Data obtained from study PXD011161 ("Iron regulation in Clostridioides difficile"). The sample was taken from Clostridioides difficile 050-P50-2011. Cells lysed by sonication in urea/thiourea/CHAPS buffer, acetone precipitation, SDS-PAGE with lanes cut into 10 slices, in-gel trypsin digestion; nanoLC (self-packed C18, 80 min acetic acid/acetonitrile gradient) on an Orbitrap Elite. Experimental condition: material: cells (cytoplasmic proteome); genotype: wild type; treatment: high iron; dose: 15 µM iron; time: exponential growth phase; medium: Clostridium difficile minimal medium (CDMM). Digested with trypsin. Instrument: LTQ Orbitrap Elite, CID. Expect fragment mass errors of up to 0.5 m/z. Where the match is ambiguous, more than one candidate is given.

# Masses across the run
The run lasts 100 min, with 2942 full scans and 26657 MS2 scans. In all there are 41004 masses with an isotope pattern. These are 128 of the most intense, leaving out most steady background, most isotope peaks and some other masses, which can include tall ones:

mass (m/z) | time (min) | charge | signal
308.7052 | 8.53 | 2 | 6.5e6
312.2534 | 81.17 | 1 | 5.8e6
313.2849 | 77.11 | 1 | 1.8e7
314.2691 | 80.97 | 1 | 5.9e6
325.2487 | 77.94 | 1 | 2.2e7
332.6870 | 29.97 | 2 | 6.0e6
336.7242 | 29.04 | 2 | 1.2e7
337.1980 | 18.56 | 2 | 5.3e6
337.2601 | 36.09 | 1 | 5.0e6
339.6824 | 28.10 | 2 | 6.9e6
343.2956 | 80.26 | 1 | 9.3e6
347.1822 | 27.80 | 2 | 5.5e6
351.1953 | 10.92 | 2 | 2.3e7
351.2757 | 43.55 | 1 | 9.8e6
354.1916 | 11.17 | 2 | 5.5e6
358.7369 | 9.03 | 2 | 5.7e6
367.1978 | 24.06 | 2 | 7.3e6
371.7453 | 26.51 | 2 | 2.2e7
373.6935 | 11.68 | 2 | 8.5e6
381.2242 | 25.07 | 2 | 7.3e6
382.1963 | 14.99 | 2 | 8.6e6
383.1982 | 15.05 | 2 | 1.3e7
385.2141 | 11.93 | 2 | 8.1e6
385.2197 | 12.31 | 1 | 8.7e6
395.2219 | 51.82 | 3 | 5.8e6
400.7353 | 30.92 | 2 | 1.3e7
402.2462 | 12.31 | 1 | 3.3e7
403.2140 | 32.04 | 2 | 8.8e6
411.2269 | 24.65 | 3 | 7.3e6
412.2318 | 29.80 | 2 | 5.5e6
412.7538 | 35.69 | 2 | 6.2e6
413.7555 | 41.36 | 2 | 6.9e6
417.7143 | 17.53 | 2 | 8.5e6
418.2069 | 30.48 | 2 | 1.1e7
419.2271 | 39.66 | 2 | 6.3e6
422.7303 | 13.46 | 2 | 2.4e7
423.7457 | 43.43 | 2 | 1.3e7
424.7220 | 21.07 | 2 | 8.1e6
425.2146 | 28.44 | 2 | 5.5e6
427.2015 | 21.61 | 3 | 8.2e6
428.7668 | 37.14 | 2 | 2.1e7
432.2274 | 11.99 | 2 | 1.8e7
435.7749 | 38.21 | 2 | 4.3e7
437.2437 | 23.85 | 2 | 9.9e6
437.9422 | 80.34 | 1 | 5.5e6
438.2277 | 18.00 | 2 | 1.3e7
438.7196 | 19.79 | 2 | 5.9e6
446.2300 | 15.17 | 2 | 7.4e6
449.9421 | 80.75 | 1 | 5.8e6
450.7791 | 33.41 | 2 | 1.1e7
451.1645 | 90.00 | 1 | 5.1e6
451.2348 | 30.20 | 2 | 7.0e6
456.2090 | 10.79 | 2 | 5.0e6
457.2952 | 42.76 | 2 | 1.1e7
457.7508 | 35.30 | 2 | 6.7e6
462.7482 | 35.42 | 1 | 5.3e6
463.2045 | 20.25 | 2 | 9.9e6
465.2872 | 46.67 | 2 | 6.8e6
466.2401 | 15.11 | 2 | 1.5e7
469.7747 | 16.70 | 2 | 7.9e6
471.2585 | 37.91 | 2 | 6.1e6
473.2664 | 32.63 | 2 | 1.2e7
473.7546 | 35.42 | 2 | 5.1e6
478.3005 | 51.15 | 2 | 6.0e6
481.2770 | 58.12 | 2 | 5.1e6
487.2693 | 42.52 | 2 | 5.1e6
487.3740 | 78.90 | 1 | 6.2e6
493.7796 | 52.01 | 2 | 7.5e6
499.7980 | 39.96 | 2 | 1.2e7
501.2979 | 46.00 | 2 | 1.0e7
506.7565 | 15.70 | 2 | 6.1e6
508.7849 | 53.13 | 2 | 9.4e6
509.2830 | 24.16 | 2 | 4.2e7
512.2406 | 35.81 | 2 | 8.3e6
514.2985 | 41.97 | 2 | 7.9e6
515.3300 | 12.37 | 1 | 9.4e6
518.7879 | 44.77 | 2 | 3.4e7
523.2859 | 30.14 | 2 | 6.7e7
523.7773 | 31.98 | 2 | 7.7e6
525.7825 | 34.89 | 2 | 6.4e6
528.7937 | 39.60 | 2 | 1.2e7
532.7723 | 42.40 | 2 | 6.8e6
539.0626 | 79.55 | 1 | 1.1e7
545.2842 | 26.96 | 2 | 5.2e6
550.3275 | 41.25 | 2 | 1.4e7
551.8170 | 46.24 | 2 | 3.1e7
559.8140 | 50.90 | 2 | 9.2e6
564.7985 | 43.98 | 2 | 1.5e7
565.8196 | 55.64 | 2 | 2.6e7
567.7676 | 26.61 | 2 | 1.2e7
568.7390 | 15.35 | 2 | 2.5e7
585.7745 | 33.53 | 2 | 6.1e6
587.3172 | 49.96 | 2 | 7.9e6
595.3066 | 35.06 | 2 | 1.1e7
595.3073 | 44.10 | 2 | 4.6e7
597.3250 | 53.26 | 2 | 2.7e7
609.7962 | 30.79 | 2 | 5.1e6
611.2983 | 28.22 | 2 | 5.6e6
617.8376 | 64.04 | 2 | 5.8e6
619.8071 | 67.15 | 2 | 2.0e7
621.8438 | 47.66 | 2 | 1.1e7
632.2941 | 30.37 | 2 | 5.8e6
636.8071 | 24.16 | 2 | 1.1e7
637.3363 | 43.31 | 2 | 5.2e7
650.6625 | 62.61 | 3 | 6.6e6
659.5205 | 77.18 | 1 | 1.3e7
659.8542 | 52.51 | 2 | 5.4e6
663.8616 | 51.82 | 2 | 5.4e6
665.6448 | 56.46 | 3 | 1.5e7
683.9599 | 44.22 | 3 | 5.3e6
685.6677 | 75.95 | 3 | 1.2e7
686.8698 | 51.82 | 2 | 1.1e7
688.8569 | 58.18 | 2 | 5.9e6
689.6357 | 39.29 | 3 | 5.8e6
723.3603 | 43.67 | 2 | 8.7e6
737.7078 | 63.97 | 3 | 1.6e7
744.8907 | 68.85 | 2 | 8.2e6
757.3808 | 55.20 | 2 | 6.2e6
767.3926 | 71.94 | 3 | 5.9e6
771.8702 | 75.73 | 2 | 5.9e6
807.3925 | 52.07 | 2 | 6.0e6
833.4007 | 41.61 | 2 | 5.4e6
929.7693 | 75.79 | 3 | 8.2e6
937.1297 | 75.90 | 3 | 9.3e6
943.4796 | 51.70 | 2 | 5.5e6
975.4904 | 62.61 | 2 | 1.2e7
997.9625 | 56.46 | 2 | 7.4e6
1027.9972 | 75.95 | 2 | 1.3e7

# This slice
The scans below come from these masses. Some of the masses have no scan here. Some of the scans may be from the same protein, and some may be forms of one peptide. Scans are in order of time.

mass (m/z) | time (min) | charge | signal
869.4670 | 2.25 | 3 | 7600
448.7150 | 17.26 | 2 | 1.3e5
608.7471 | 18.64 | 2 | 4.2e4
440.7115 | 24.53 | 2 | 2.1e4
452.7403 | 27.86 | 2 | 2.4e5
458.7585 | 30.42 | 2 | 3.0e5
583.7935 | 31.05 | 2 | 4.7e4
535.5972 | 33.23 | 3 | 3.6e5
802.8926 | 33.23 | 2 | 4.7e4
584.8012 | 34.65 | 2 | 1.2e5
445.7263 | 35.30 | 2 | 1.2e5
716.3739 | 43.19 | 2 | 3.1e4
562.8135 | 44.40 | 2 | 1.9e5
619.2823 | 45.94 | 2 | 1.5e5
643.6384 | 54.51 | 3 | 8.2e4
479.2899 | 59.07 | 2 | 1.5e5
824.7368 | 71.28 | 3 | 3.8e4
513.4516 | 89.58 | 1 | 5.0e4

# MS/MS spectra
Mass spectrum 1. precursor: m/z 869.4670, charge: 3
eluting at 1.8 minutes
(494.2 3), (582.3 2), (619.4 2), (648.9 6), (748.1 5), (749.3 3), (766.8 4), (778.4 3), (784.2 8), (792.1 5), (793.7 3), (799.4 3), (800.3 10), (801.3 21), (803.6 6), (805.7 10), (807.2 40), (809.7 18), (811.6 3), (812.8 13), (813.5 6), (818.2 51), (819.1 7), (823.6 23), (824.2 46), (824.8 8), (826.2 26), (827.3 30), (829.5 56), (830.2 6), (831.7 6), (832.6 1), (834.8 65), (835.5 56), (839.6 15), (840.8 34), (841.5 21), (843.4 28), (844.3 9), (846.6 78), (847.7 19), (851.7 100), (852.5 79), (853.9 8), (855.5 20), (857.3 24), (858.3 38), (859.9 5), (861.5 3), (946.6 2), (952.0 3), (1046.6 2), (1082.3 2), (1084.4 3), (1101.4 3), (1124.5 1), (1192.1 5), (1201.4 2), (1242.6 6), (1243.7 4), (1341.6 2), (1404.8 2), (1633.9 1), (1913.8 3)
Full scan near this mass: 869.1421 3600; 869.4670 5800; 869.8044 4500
Best candidate: no reliable match

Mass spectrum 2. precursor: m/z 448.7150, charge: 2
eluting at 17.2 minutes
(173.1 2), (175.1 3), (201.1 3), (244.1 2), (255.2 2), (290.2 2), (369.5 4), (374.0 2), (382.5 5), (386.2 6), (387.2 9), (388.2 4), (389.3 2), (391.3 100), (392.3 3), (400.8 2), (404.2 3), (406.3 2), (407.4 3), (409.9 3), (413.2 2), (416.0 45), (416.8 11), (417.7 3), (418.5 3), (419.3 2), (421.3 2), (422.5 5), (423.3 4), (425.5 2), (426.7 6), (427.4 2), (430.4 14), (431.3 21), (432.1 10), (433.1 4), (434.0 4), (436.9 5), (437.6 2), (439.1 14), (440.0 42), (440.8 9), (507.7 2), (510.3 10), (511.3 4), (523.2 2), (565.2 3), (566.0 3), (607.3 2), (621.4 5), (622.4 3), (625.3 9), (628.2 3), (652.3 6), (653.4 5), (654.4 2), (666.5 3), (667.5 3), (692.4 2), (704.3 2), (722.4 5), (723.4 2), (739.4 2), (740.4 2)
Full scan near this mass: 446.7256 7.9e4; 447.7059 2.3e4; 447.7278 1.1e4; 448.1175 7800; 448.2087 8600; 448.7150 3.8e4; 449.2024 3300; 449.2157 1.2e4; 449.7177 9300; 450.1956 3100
Best candidate: DRDSFTR
Conf.: high, 99%
Lower-ranked matches: nothing close
Interpreted peaks: {"y1": 175.1, "a2": 244.1, "b2-NH3": 255.2, "b3": 387.2, "y6^2+": 391.3, "y3": 423.3, "prec-H2O^2+": 440.0, "y4": 510.3, "y4 iso1": 511.3, "y5-H2O": 607.3, "b5": 621.4, "y5": 625.3, "b6-H2O": 704.3, "b6": 722.4, "b6 iso1": 723.4}

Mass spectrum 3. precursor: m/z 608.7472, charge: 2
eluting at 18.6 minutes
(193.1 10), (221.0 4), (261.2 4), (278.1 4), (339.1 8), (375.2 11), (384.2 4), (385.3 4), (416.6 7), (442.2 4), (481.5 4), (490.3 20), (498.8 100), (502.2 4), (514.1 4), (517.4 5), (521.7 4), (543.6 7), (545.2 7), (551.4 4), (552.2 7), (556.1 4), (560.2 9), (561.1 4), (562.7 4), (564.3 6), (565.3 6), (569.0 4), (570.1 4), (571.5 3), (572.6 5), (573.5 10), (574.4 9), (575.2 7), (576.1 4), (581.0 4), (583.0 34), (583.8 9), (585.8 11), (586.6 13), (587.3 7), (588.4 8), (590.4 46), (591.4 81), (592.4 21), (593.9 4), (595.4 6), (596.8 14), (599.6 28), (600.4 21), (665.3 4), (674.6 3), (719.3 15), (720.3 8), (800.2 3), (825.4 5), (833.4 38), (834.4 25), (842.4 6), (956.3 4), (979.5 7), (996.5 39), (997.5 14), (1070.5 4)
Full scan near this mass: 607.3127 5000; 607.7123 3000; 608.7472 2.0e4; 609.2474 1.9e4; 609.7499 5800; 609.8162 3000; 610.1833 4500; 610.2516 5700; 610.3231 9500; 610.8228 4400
Best candidate: GYYNDNDNNK
Conf.: high, 99%
Lower-ranked matches: nothing close
Interpreted peaks: {"a2": 193.1, "b2": 221.0, "y2": 261.2, "y3": 375.2, "b3": 384.2, "y4": 490.3, "y8^2+": 498.8, "y5-NH3": 587.3, "prec-H2O^2+": 599.6, "y6": 719.3, "y6 iso1": 720.3, "b7-NH3": 825.4, "y7": 833.4, "y7 iso1": 834.4, "b7": 842.4, "b8": 956.3, "y8-NH3": 979.5, "y8": 996.5, "y8 iso1": 997.5, "b9": 1070.5}

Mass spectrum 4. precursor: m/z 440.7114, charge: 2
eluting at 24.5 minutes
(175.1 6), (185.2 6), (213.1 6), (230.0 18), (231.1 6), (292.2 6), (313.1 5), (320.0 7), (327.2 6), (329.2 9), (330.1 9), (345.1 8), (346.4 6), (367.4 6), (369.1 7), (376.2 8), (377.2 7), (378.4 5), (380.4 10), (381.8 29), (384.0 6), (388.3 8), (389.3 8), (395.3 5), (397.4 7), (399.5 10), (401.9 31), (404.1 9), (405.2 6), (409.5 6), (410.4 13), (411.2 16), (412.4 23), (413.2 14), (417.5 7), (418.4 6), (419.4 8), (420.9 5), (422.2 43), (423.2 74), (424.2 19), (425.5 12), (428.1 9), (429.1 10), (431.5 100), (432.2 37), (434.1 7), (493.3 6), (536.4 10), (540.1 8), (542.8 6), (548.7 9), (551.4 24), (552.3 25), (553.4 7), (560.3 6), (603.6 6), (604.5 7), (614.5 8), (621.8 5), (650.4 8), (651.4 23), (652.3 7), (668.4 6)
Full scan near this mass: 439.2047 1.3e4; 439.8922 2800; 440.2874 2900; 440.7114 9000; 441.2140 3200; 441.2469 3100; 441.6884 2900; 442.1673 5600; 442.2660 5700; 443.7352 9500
Best candidate: NDDVYVR
Conf.: low, 40%
Lower-ranked matches: other (low, 60%)
Interpreted peaks: {"y1": 175.1, "b2-NH3": 213.1, "b2": 230.0, "b3-H2O": 327.2, "b3": 345.1, "prec-H2O^2+": 431.5, "y4": 536.4, "y5": 651.4, "y5 iso1": 652.3}

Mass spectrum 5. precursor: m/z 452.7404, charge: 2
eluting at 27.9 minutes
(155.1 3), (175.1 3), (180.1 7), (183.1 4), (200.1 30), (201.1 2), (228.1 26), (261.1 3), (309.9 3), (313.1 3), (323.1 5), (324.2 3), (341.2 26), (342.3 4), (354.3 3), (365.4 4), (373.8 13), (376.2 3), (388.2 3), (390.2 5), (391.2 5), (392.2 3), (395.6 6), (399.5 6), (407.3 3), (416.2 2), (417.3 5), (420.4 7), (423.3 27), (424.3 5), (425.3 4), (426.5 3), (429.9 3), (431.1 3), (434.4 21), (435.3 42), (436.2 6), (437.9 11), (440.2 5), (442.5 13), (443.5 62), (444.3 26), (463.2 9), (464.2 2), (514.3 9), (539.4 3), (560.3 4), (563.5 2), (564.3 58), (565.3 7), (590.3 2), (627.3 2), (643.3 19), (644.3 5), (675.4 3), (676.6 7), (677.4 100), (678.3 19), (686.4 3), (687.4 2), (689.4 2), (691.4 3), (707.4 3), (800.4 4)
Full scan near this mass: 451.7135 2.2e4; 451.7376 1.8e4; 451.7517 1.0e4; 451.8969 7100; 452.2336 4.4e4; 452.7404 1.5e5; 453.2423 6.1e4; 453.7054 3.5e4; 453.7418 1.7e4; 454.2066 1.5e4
Best candidate: NLLTSNDK
Conf.: high, 99%
Lower-ranked matches: nothing close
Interpreted peaks: {"a2": 200.1, "b2": 228.1, "b3-H2O": 323.1, "b3": 341.2, "y3": 376.2, "prec-H2O^2+": 443.5, "y4": 463.2, "y4 iso1": 464.2, "y5": 564.3, "y5 iso1": 565.3, "b6": 643.3, "b6 iso1": 644.3, "y6": 677.4, "y6 iso1": 678.3}

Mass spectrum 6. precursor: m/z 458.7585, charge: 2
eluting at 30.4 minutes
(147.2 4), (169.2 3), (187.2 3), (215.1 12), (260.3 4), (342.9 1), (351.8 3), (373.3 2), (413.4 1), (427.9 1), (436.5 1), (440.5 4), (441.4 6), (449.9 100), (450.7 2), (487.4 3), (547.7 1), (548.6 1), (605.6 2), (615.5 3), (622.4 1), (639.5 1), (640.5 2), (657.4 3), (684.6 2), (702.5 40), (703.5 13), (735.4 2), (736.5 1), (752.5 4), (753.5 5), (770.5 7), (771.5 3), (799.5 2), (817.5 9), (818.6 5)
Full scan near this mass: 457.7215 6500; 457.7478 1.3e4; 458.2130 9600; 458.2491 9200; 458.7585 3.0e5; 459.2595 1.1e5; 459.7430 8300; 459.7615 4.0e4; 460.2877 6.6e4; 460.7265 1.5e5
Best candidate: VDSQNLIK
Conf.: high, 99%
Lower-ranked matches: nothing close
Interpreted peaks: {"y1": 147.2, "a2": 187.2, "b2": 215.1, "y2": 260.3, "y6^2+": 351.8, "y3": 373.3, "prec-H2O^2+": 449.9, "y4": 487.4, "y5": 615.5, "b6": 657.4, "y6": 702.5, "y6 iso1": 703.5, "b7-H2O": 752.5, "b7-NH3": 753.5, "b7": 770.5, "b7 iso1": 771.5, "y7": 817.5, "y7 iso1": 818.6}

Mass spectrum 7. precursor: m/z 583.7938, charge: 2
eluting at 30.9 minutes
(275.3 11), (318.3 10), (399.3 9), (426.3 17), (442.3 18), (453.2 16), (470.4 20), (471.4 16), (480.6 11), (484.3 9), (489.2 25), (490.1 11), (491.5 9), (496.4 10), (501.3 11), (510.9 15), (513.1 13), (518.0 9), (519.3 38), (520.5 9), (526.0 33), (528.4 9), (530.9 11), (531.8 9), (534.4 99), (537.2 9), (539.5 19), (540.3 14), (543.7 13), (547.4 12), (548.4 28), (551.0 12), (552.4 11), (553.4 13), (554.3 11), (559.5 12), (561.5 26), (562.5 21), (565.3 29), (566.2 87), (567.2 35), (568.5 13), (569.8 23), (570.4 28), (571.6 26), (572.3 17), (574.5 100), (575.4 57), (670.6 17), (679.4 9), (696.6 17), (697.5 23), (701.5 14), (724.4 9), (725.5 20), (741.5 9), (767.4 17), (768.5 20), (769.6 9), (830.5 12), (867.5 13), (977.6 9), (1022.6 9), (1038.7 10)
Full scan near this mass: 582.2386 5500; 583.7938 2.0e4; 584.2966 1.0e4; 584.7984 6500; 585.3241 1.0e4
Best candidate: no reliable match

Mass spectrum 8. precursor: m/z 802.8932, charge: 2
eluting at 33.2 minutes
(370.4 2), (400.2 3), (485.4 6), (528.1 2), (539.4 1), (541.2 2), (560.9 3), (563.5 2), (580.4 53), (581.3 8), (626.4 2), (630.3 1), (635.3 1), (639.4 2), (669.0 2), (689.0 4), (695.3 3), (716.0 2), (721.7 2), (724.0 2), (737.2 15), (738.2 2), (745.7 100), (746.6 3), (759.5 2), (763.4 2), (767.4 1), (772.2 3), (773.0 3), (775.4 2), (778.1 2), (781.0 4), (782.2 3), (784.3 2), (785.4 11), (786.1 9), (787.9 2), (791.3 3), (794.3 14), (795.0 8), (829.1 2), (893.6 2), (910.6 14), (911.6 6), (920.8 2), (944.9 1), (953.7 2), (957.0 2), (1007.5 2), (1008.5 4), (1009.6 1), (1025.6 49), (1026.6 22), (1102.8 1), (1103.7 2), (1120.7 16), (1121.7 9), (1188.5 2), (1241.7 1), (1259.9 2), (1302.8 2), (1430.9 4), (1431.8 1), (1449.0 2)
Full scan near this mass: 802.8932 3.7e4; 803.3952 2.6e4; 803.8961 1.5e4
Best candidate: DNVRPLNTDYNQR
Conf.: high, 99%
Lower-ranked matches: nothing close
Interpreted peaks: {"y3-NH3": 400.2, "b4": 485.4, "y9^2+": 560.9, "y4": 580.4, "y4 iso1": 581.3, "b12^2+": 716.0, "y12^2+": 745.7, "b7-H2O": 791.3, "prec-H2O^2+": 794.3, "y7 or b8": 910.6, "b9-NH3": 1008.5, "b9-NH3 iso1": 1009.6, "b9": 1025.6, "b9 iso1": 1026.6, "y9-NH3": 1103.7, "y9": 1120.7, "y9 iso1": 1121.7, "b10": 1188.5, "y10-NH3": 1259.9, "b12": 1430.9, "b12 iso1": 1431.8}

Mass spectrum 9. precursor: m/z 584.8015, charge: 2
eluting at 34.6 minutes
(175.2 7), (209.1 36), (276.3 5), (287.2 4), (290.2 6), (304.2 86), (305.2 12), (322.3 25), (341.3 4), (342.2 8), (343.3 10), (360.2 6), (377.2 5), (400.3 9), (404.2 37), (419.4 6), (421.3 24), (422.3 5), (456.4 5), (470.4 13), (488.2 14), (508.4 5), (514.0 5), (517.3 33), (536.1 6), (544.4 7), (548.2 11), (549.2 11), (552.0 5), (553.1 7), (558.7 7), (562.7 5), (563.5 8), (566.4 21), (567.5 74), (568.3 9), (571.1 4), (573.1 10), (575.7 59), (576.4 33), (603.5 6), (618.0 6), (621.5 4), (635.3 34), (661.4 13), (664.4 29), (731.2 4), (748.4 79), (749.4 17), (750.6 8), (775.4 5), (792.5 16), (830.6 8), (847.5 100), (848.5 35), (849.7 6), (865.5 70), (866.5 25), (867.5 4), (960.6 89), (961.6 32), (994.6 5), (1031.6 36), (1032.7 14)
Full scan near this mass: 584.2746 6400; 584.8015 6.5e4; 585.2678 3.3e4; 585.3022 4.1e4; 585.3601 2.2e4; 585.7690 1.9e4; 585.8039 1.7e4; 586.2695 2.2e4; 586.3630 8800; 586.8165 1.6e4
Best candidate: HAIVSIEDER
Conf.: high, 99%
Lower-ranked matches: nothing close
Interpreted peaks: {"y1": 175.2, "b2": 209.1, "y2-NH3": 287.2, "y2": 304.2, "b3": 322.3, "y3": 419.4, "b4": 421.3, "b4 iso1": 422.3, "b5": 508.4, "y4": 548.2, "prec-H2O^2+": 575.7, "b6-H2O": 603.5, "b6": 621.5, "y5": 661.4, "y6": 748.4, "y6 iso1": 749.4, "y7": 847.5, "y7 iso1": 848.5, "b8": 865.5, "b8 iso1": 866.5, "y8": 960.6, "y8 iso1": 961.6, "b9": 994.6, "y9": 1031.6, "y9 iso1": 1032.7}

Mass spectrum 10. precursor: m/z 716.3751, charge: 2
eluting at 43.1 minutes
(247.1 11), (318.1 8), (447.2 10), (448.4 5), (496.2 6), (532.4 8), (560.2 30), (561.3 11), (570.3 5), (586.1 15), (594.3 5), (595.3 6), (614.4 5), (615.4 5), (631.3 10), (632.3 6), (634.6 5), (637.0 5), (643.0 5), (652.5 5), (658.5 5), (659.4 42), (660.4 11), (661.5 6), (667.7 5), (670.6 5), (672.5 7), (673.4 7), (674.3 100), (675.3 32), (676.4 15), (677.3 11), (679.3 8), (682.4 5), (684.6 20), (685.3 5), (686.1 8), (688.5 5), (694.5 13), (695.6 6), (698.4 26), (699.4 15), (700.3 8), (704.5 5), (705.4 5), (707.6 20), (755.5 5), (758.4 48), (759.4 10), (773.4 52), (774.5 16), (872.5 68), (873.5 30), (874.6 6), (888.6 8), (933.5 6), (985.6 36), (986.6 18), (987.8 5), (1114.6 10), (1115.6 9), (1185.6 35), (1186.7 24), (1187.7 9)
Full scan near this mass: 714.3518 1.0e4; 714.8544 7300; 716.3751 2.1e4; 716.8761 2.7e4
Best candidate: VM[Oxidation]AEIVVPATEEK
Conf.: high, 99%
Lower-ranked matches: nothing close
Interpreted peaks: {"b2": 247.1, "b3": 318.1, "b4": 447.2, "a5": 532.4, "b5": 560.2, "b5 iso1": 561.3, "a6": 631.3, "b6": 659.4, "b6 iso1": 660.4, "y6": 674.3, "y6 iso1": 675.3, "prec-H2O^2+": 707.6, "y7-H2O": 755.5, "b7": 758.4, "b7 iso1": 759.4, "y7": 773.4, "y7 iso1": 774.5, "y8": 872.5, "y8 iso1": 873.5, "y9": 985.6, "y9 iso1": 986.6, "y10": 1114.6, "y11": 1185.6, "y11 iso1": 1186.7}

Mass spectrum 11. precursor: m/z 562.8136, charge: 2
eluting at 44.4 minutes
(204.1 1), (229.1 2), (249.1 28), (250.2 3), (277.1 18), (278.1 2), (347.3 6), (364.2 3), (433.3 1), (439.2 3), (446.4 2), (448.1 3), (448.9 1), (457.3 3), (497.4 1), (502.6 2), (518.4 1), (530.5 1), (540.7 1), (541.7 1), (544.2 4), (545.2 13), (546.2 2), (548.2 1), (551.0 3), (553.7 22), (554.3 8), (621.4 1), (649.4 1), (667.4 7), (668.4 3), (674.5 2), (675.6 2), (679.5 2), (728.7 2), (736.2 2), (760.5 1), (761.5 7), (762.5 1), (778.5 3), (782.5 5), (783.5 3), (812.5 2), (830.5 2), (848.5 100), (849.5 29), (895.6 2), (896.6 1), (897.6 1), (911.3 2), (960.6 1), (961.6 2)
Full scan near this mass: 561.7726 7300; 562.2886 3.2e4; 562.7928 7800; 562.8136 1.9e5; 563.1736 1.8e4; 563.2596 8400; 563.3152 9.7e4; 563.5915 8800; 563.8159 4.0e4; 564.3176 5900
Best candidate: YISSEVVSIK
Conf.: high, 99%
Lower-ranked matches: nothing close
Interpreted peaks: {"a2": 249.1, "b2": 277.1, "y3": 347.3, "b3": 364.2, "y4": 446.4, "y5": 545.2, "y5 iso1": 546.2, "prec-H2O^2+": 553.7, "y7": 761.5, "y7 iso1": 762.5, "b7": 778.5, "y8": 848.5, "y8 iso1": 849.5}

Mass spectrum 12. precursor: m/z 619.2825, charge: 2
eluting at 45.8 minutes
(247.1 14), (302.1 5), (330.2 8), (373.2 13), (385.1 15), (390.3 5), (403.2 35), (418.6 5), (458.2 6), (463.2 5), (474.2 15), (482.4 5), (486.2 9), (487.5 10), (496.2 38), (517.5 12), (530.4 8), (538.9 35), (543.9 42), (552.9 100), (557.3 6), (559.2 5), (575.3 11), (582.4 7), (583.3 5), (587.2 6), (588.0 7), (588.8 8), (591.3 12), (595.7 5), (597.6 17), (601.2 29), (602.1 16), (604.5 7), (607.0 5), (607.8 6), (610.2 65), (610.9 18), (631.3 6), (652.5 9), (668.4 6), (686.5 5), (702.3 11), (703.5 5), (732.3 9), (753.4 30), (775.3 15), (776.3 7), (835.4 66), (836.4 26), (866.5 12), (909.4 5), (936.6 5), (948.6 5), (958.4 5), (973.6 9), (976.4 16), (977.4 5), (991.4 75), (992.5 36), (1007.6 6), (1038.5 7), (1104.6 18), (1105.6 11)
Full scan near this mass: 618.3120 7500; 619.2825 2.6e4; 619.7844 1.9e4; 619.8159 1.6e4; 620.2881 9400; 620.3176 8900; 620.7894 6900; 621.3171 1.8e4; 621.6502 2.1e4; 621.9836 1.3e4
Best candidate: ADDTPFKSEID
Conf.: high, 99%
Lower-ranked matches: nothing close
Interpreted peaks: {"y2": 247.1, "b3": 302.1, "b4-H2O": 385.1, "b4": 403.2, "y4": 463.2, "b9^2+": 496.2, "y9-H2O^2+": 517.5, "b10^2+": 552.9, "y5": 591.3, "prec-H2O^2+": 610.2, "b7": 775.3, "b7 iso1": 776.3, "y7": 835.4, "y7 iso1": 836.4, "y8": 936.6, "b9": 991.4, "b9 iso1": 992.5, "b10": 1104.6, "b10 iso1": 1105.6}

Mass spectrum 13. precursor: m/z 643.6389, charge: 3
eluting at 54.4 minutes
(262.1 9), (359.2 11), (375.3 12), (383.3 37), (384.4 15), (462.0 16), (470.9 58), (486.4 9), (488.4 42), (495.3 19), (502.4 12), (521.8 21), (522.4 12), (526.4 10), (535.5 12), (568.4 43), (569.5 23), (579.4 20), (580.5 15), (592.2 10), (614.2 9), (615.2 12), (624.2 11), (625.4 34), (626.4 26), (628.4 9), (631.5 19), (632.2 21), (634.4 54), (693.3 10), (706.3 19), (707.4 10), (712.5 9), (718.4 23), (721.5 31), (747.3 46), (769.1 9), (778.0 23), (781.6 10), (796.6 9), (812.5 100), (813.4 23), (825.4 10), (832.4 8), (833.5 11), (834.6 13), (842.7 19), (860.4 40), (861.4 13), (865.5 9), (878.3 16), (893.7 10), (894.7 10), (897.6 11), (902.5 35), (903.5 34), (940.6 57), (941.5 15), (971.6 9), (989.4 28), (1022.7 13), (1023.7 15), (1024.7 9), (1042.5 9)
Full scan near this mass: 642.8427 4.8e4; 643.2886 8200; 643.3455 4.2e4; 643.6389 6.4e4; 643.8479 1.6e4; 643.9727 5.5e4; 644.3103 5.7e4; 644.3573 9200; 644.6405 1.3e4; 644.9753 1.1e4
Best candidate: LMM[Oxidation]ILKNEFSDADEEK
Conf.: very low, 30%
Lower-ranked matches: LM[Oxidation]MILKNEFSDADEEK (very low, 15%); other (low, 55%)
Interpreted peaks, taking the likeliest candidate: {"y8^2+": 470.9, "b8^2+": 495.3, "y9^2+": 535.5, "y10^2+": 592.2, "y6": 706.3, "y6 iso1": 707.4, "b7": 860.4, "b7 iso1": 861.4, "y8": 940.6, "y8 iso1": 941.5, "b8": 989.4}

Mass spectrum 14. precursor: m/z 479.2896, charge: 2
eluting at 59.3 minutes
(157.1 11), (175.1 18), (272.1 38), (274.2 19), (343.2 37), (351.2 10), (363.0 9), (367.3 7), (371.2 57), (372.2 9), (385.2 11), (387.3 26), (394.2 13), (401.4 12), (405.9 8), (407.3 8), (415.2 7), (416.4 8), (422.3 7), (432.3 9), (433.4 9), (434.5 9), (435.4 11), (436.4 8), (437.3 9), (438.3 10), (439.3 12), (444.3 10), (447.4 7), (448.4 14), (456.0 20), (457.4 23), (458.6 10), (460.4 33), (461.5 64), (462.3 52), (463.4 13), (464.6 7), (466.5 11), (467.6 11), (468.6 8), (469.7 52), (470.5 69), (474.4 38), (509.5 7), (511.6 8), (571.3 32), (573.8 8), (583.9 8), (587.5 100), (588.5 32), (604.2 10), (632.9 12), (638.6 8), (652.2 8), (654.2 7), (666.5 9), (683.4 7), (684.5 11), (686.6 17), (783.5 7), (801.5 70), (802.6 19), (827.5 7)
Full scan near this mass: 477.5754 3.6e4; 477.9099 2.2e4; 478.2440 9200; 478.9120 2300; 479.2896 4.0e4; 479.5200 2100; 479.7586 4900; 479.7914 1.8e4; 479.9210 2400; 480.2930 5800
Best candidate: GVDVISLVR
Conf.: high, 99%
Lower-ranked matches: nothing close
Interpreted peaks: {"b2": 157.1, "y1": 175.1, "b3": 272.1, "y2": 274.2, "b4": 371.2, "b4 iso1": 372.2, "y3": 387.3, "y7^2+": 401.4, "prec-H2O^2+": 470.5, "y4": 474.4, "b6": 571.3, "y5": 587.5, "y5 iso1": 588.5, "b7": 684.5, "y6": 686.6, "y7": 801.5, "y7 iso1": 802.6}

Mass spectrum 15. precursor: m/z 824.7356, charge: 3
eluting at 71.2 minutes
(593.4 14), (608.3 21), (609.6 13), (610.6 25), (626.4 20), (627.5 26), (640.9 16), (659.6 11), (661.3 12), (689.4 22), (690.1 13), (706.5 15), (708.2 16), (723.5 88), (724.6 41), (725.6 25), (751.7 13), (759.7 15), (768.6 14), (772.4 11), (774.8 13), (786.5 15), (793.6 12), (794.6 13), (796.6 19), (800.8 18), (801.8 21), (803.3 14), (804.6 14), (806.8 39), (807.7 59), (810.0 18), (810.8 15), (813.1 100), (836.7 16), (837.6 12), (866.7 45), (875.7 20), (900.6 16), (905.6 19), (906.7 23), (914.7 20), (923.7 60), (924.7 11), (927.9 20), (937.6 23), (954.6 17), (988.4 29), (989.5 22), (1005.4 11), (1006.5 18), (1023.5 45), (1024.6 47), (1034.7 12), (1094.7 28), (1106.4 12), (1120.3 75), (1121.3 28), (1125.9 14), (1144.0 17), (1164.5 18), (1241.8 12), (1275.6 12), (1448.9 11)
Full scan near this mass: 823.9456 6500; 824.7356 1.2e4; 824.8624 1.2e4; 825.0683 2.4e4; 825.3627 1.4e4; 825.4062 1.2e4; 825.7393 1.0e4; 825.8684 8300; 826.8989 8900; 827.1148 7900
Best candidate: SVLNNVFTDTTQGASTIDM[Oxidation]QVSK
Conf.: fairly high, 90%
Lower-ranked matches: nothing close
Interpreted peaks: {"y5": 608.3, "b6": 627.5, "y12^2+": 640.9, "b13^2+": 689.4, "y6": 723.5, "y6 iso1": 724.6, "b15^2+": 768.6, "b17-H2O^2+": 866.7, "b17^2+ or b8": 875.7, "y17^2+": 923.7, "y8": 937.6, "b19^2+ or y9-H2O": 1006.5, "y9": 1024.6, "b21^2+": 1120.3, "y21^2+": 1144.0, "b14": 1448.9}

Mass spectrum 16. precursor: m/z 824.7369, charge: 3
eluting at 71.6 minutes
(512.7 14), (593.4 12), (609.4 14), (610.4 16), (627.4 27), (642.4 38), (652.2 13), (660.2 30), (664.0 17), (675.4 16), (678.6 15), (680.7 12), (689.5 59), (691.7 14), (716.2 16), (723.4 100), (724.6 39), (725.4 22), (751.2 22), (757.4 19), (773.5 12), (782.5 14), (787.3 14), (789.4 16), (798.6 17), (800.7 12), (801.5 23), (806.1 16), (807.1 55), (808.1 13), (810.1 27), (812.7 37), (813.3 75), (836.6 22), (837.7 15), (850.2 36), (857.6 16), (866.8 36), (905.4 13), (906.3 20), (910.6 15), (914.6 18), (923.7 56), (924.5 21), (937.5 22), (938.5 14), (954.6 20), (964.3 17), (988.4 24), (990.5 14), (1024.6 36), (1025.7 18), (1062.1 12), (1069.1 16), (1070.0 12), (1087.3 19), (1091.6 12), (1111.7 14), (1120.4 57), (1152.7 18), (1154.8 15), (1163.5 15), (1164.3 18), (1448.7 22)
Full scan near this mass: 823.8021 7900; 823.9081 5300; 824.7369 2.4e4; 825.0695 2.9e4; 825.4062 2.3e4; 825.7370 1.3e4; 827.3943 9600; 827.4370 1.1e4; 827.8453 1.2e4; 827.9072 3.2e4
The same precursor as scan 15 and at about the same time. The peaks in common include that scan's b6, b13^2+, b14, b21^2+, y6, y8, y9 and y17^2+.
Best candidate: SVLNNVFTDTTQGASTIDM[Oxidation]QVSK
Conf.: fairly high, 90%
Lower-ranked matches: nothing close
Interpreted peaks: {"b6-H2O": 609.4, "b6-NH3": 610.4, "b6": 627.4, "b13^2+": 689.5, "y13^2+": 691.7, "y6": 723.4, "b7-NH3": 757.4, "b16-H2O^2+": 810.1, "y7": 836.6, "y7 iso1": 837.7, "y16^2+": 850.2, "b17-H2O^2+": 866.8, "y17^2+": 923.7, "y8": 937.5, "y8 iso1": 938.5, "b9": 990.5, "y9": 1024.6, "y9 iso1": 1025.7, "y20^2+": 1087.3, "b10": 1091.6, "b21^2+": 1120.4, "y11": 1152.7, "b22^2+": 1163.5, "b14": 1448.7}

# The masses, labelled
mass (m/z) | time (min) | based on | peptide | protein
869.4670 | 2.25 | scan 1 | unlabelled | -
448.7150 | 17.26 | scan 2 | DRDSFTR | Penicillin-binding protein 1A (A0A9P3YMI5)
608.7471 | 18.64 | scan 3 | GYYNDNDNNK | Penicillin-binding protein 1A (A0A9P3YMI5)
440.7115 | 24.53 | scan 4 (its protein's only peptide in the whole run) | NDDVYVR (only a guess) | Phenylalanyl-tRNA synthetase subunit beta (A0AAX3GVR4), if the peptide is right (rests on one peptide)
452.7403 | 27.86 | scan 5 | NLLTSNDK | Penicillin-binding protein 1A (A0A9P3YMI5)
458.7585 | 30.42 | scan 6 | VDSQNLIK | Penicillin-binding protein 1A (A0A9P3YMI5)
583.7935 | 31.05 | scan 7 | unlabelled | -
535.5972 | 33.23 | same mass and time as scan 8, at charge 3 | DNVRPLNTDYNQR | Penicillin-binding protein 1A (A0A9P3YMI5)
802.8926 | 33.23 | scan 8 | DNVRPLNTDYNQR | Penicillin-binding protein 1A (A0A9P3YMI5)
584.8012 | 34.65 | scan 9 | HAIVSIEDER | Penicillin-binding protein 1A (A0A9P3YMI5)
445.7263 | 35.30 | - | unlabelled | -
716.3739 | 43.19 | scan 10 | VM[Oxidation]AEIVVPATEEK | rnr
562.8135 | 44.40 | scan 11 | YISSEVVSIK | Penicillin-binding protein 1A (A0A9P3YMI5)
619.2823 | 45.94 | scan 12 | ADDTPFKSEID | Penicillin-binding protein 1A (A0A9P3YMI5)
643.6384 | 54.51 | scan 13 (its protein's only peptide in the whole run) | LMM[Oxidation]ILKNEFSDADEEK (only a guess) | ATPase (A0AAX3GZD0), if the peptide is right (rests on one peptide)
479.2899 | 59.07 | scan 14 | GVDVISLVR | Penicillin-binding protein 1A (A0A9P3YMI5)
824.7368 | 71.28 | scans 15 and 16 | SVLNNVFTDTTQGASTIDM[Oxidation]QVSK | Penicillin-binding protein 1A (A0A9P3YMI5)
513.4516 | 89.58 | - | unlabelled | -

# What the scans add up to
- Scans 2, 3, 5, 6, 8, 9, 11, 12, 14, 15 and 16: 10 peptides of Penicillin-binding protein 1A (KRQ00_001019, A0A9P3YMI5). These scans cover residues 2-11, 53-60, 62-81, 150-159, 167-176, 182-221 and 328-338 of its 338 residues.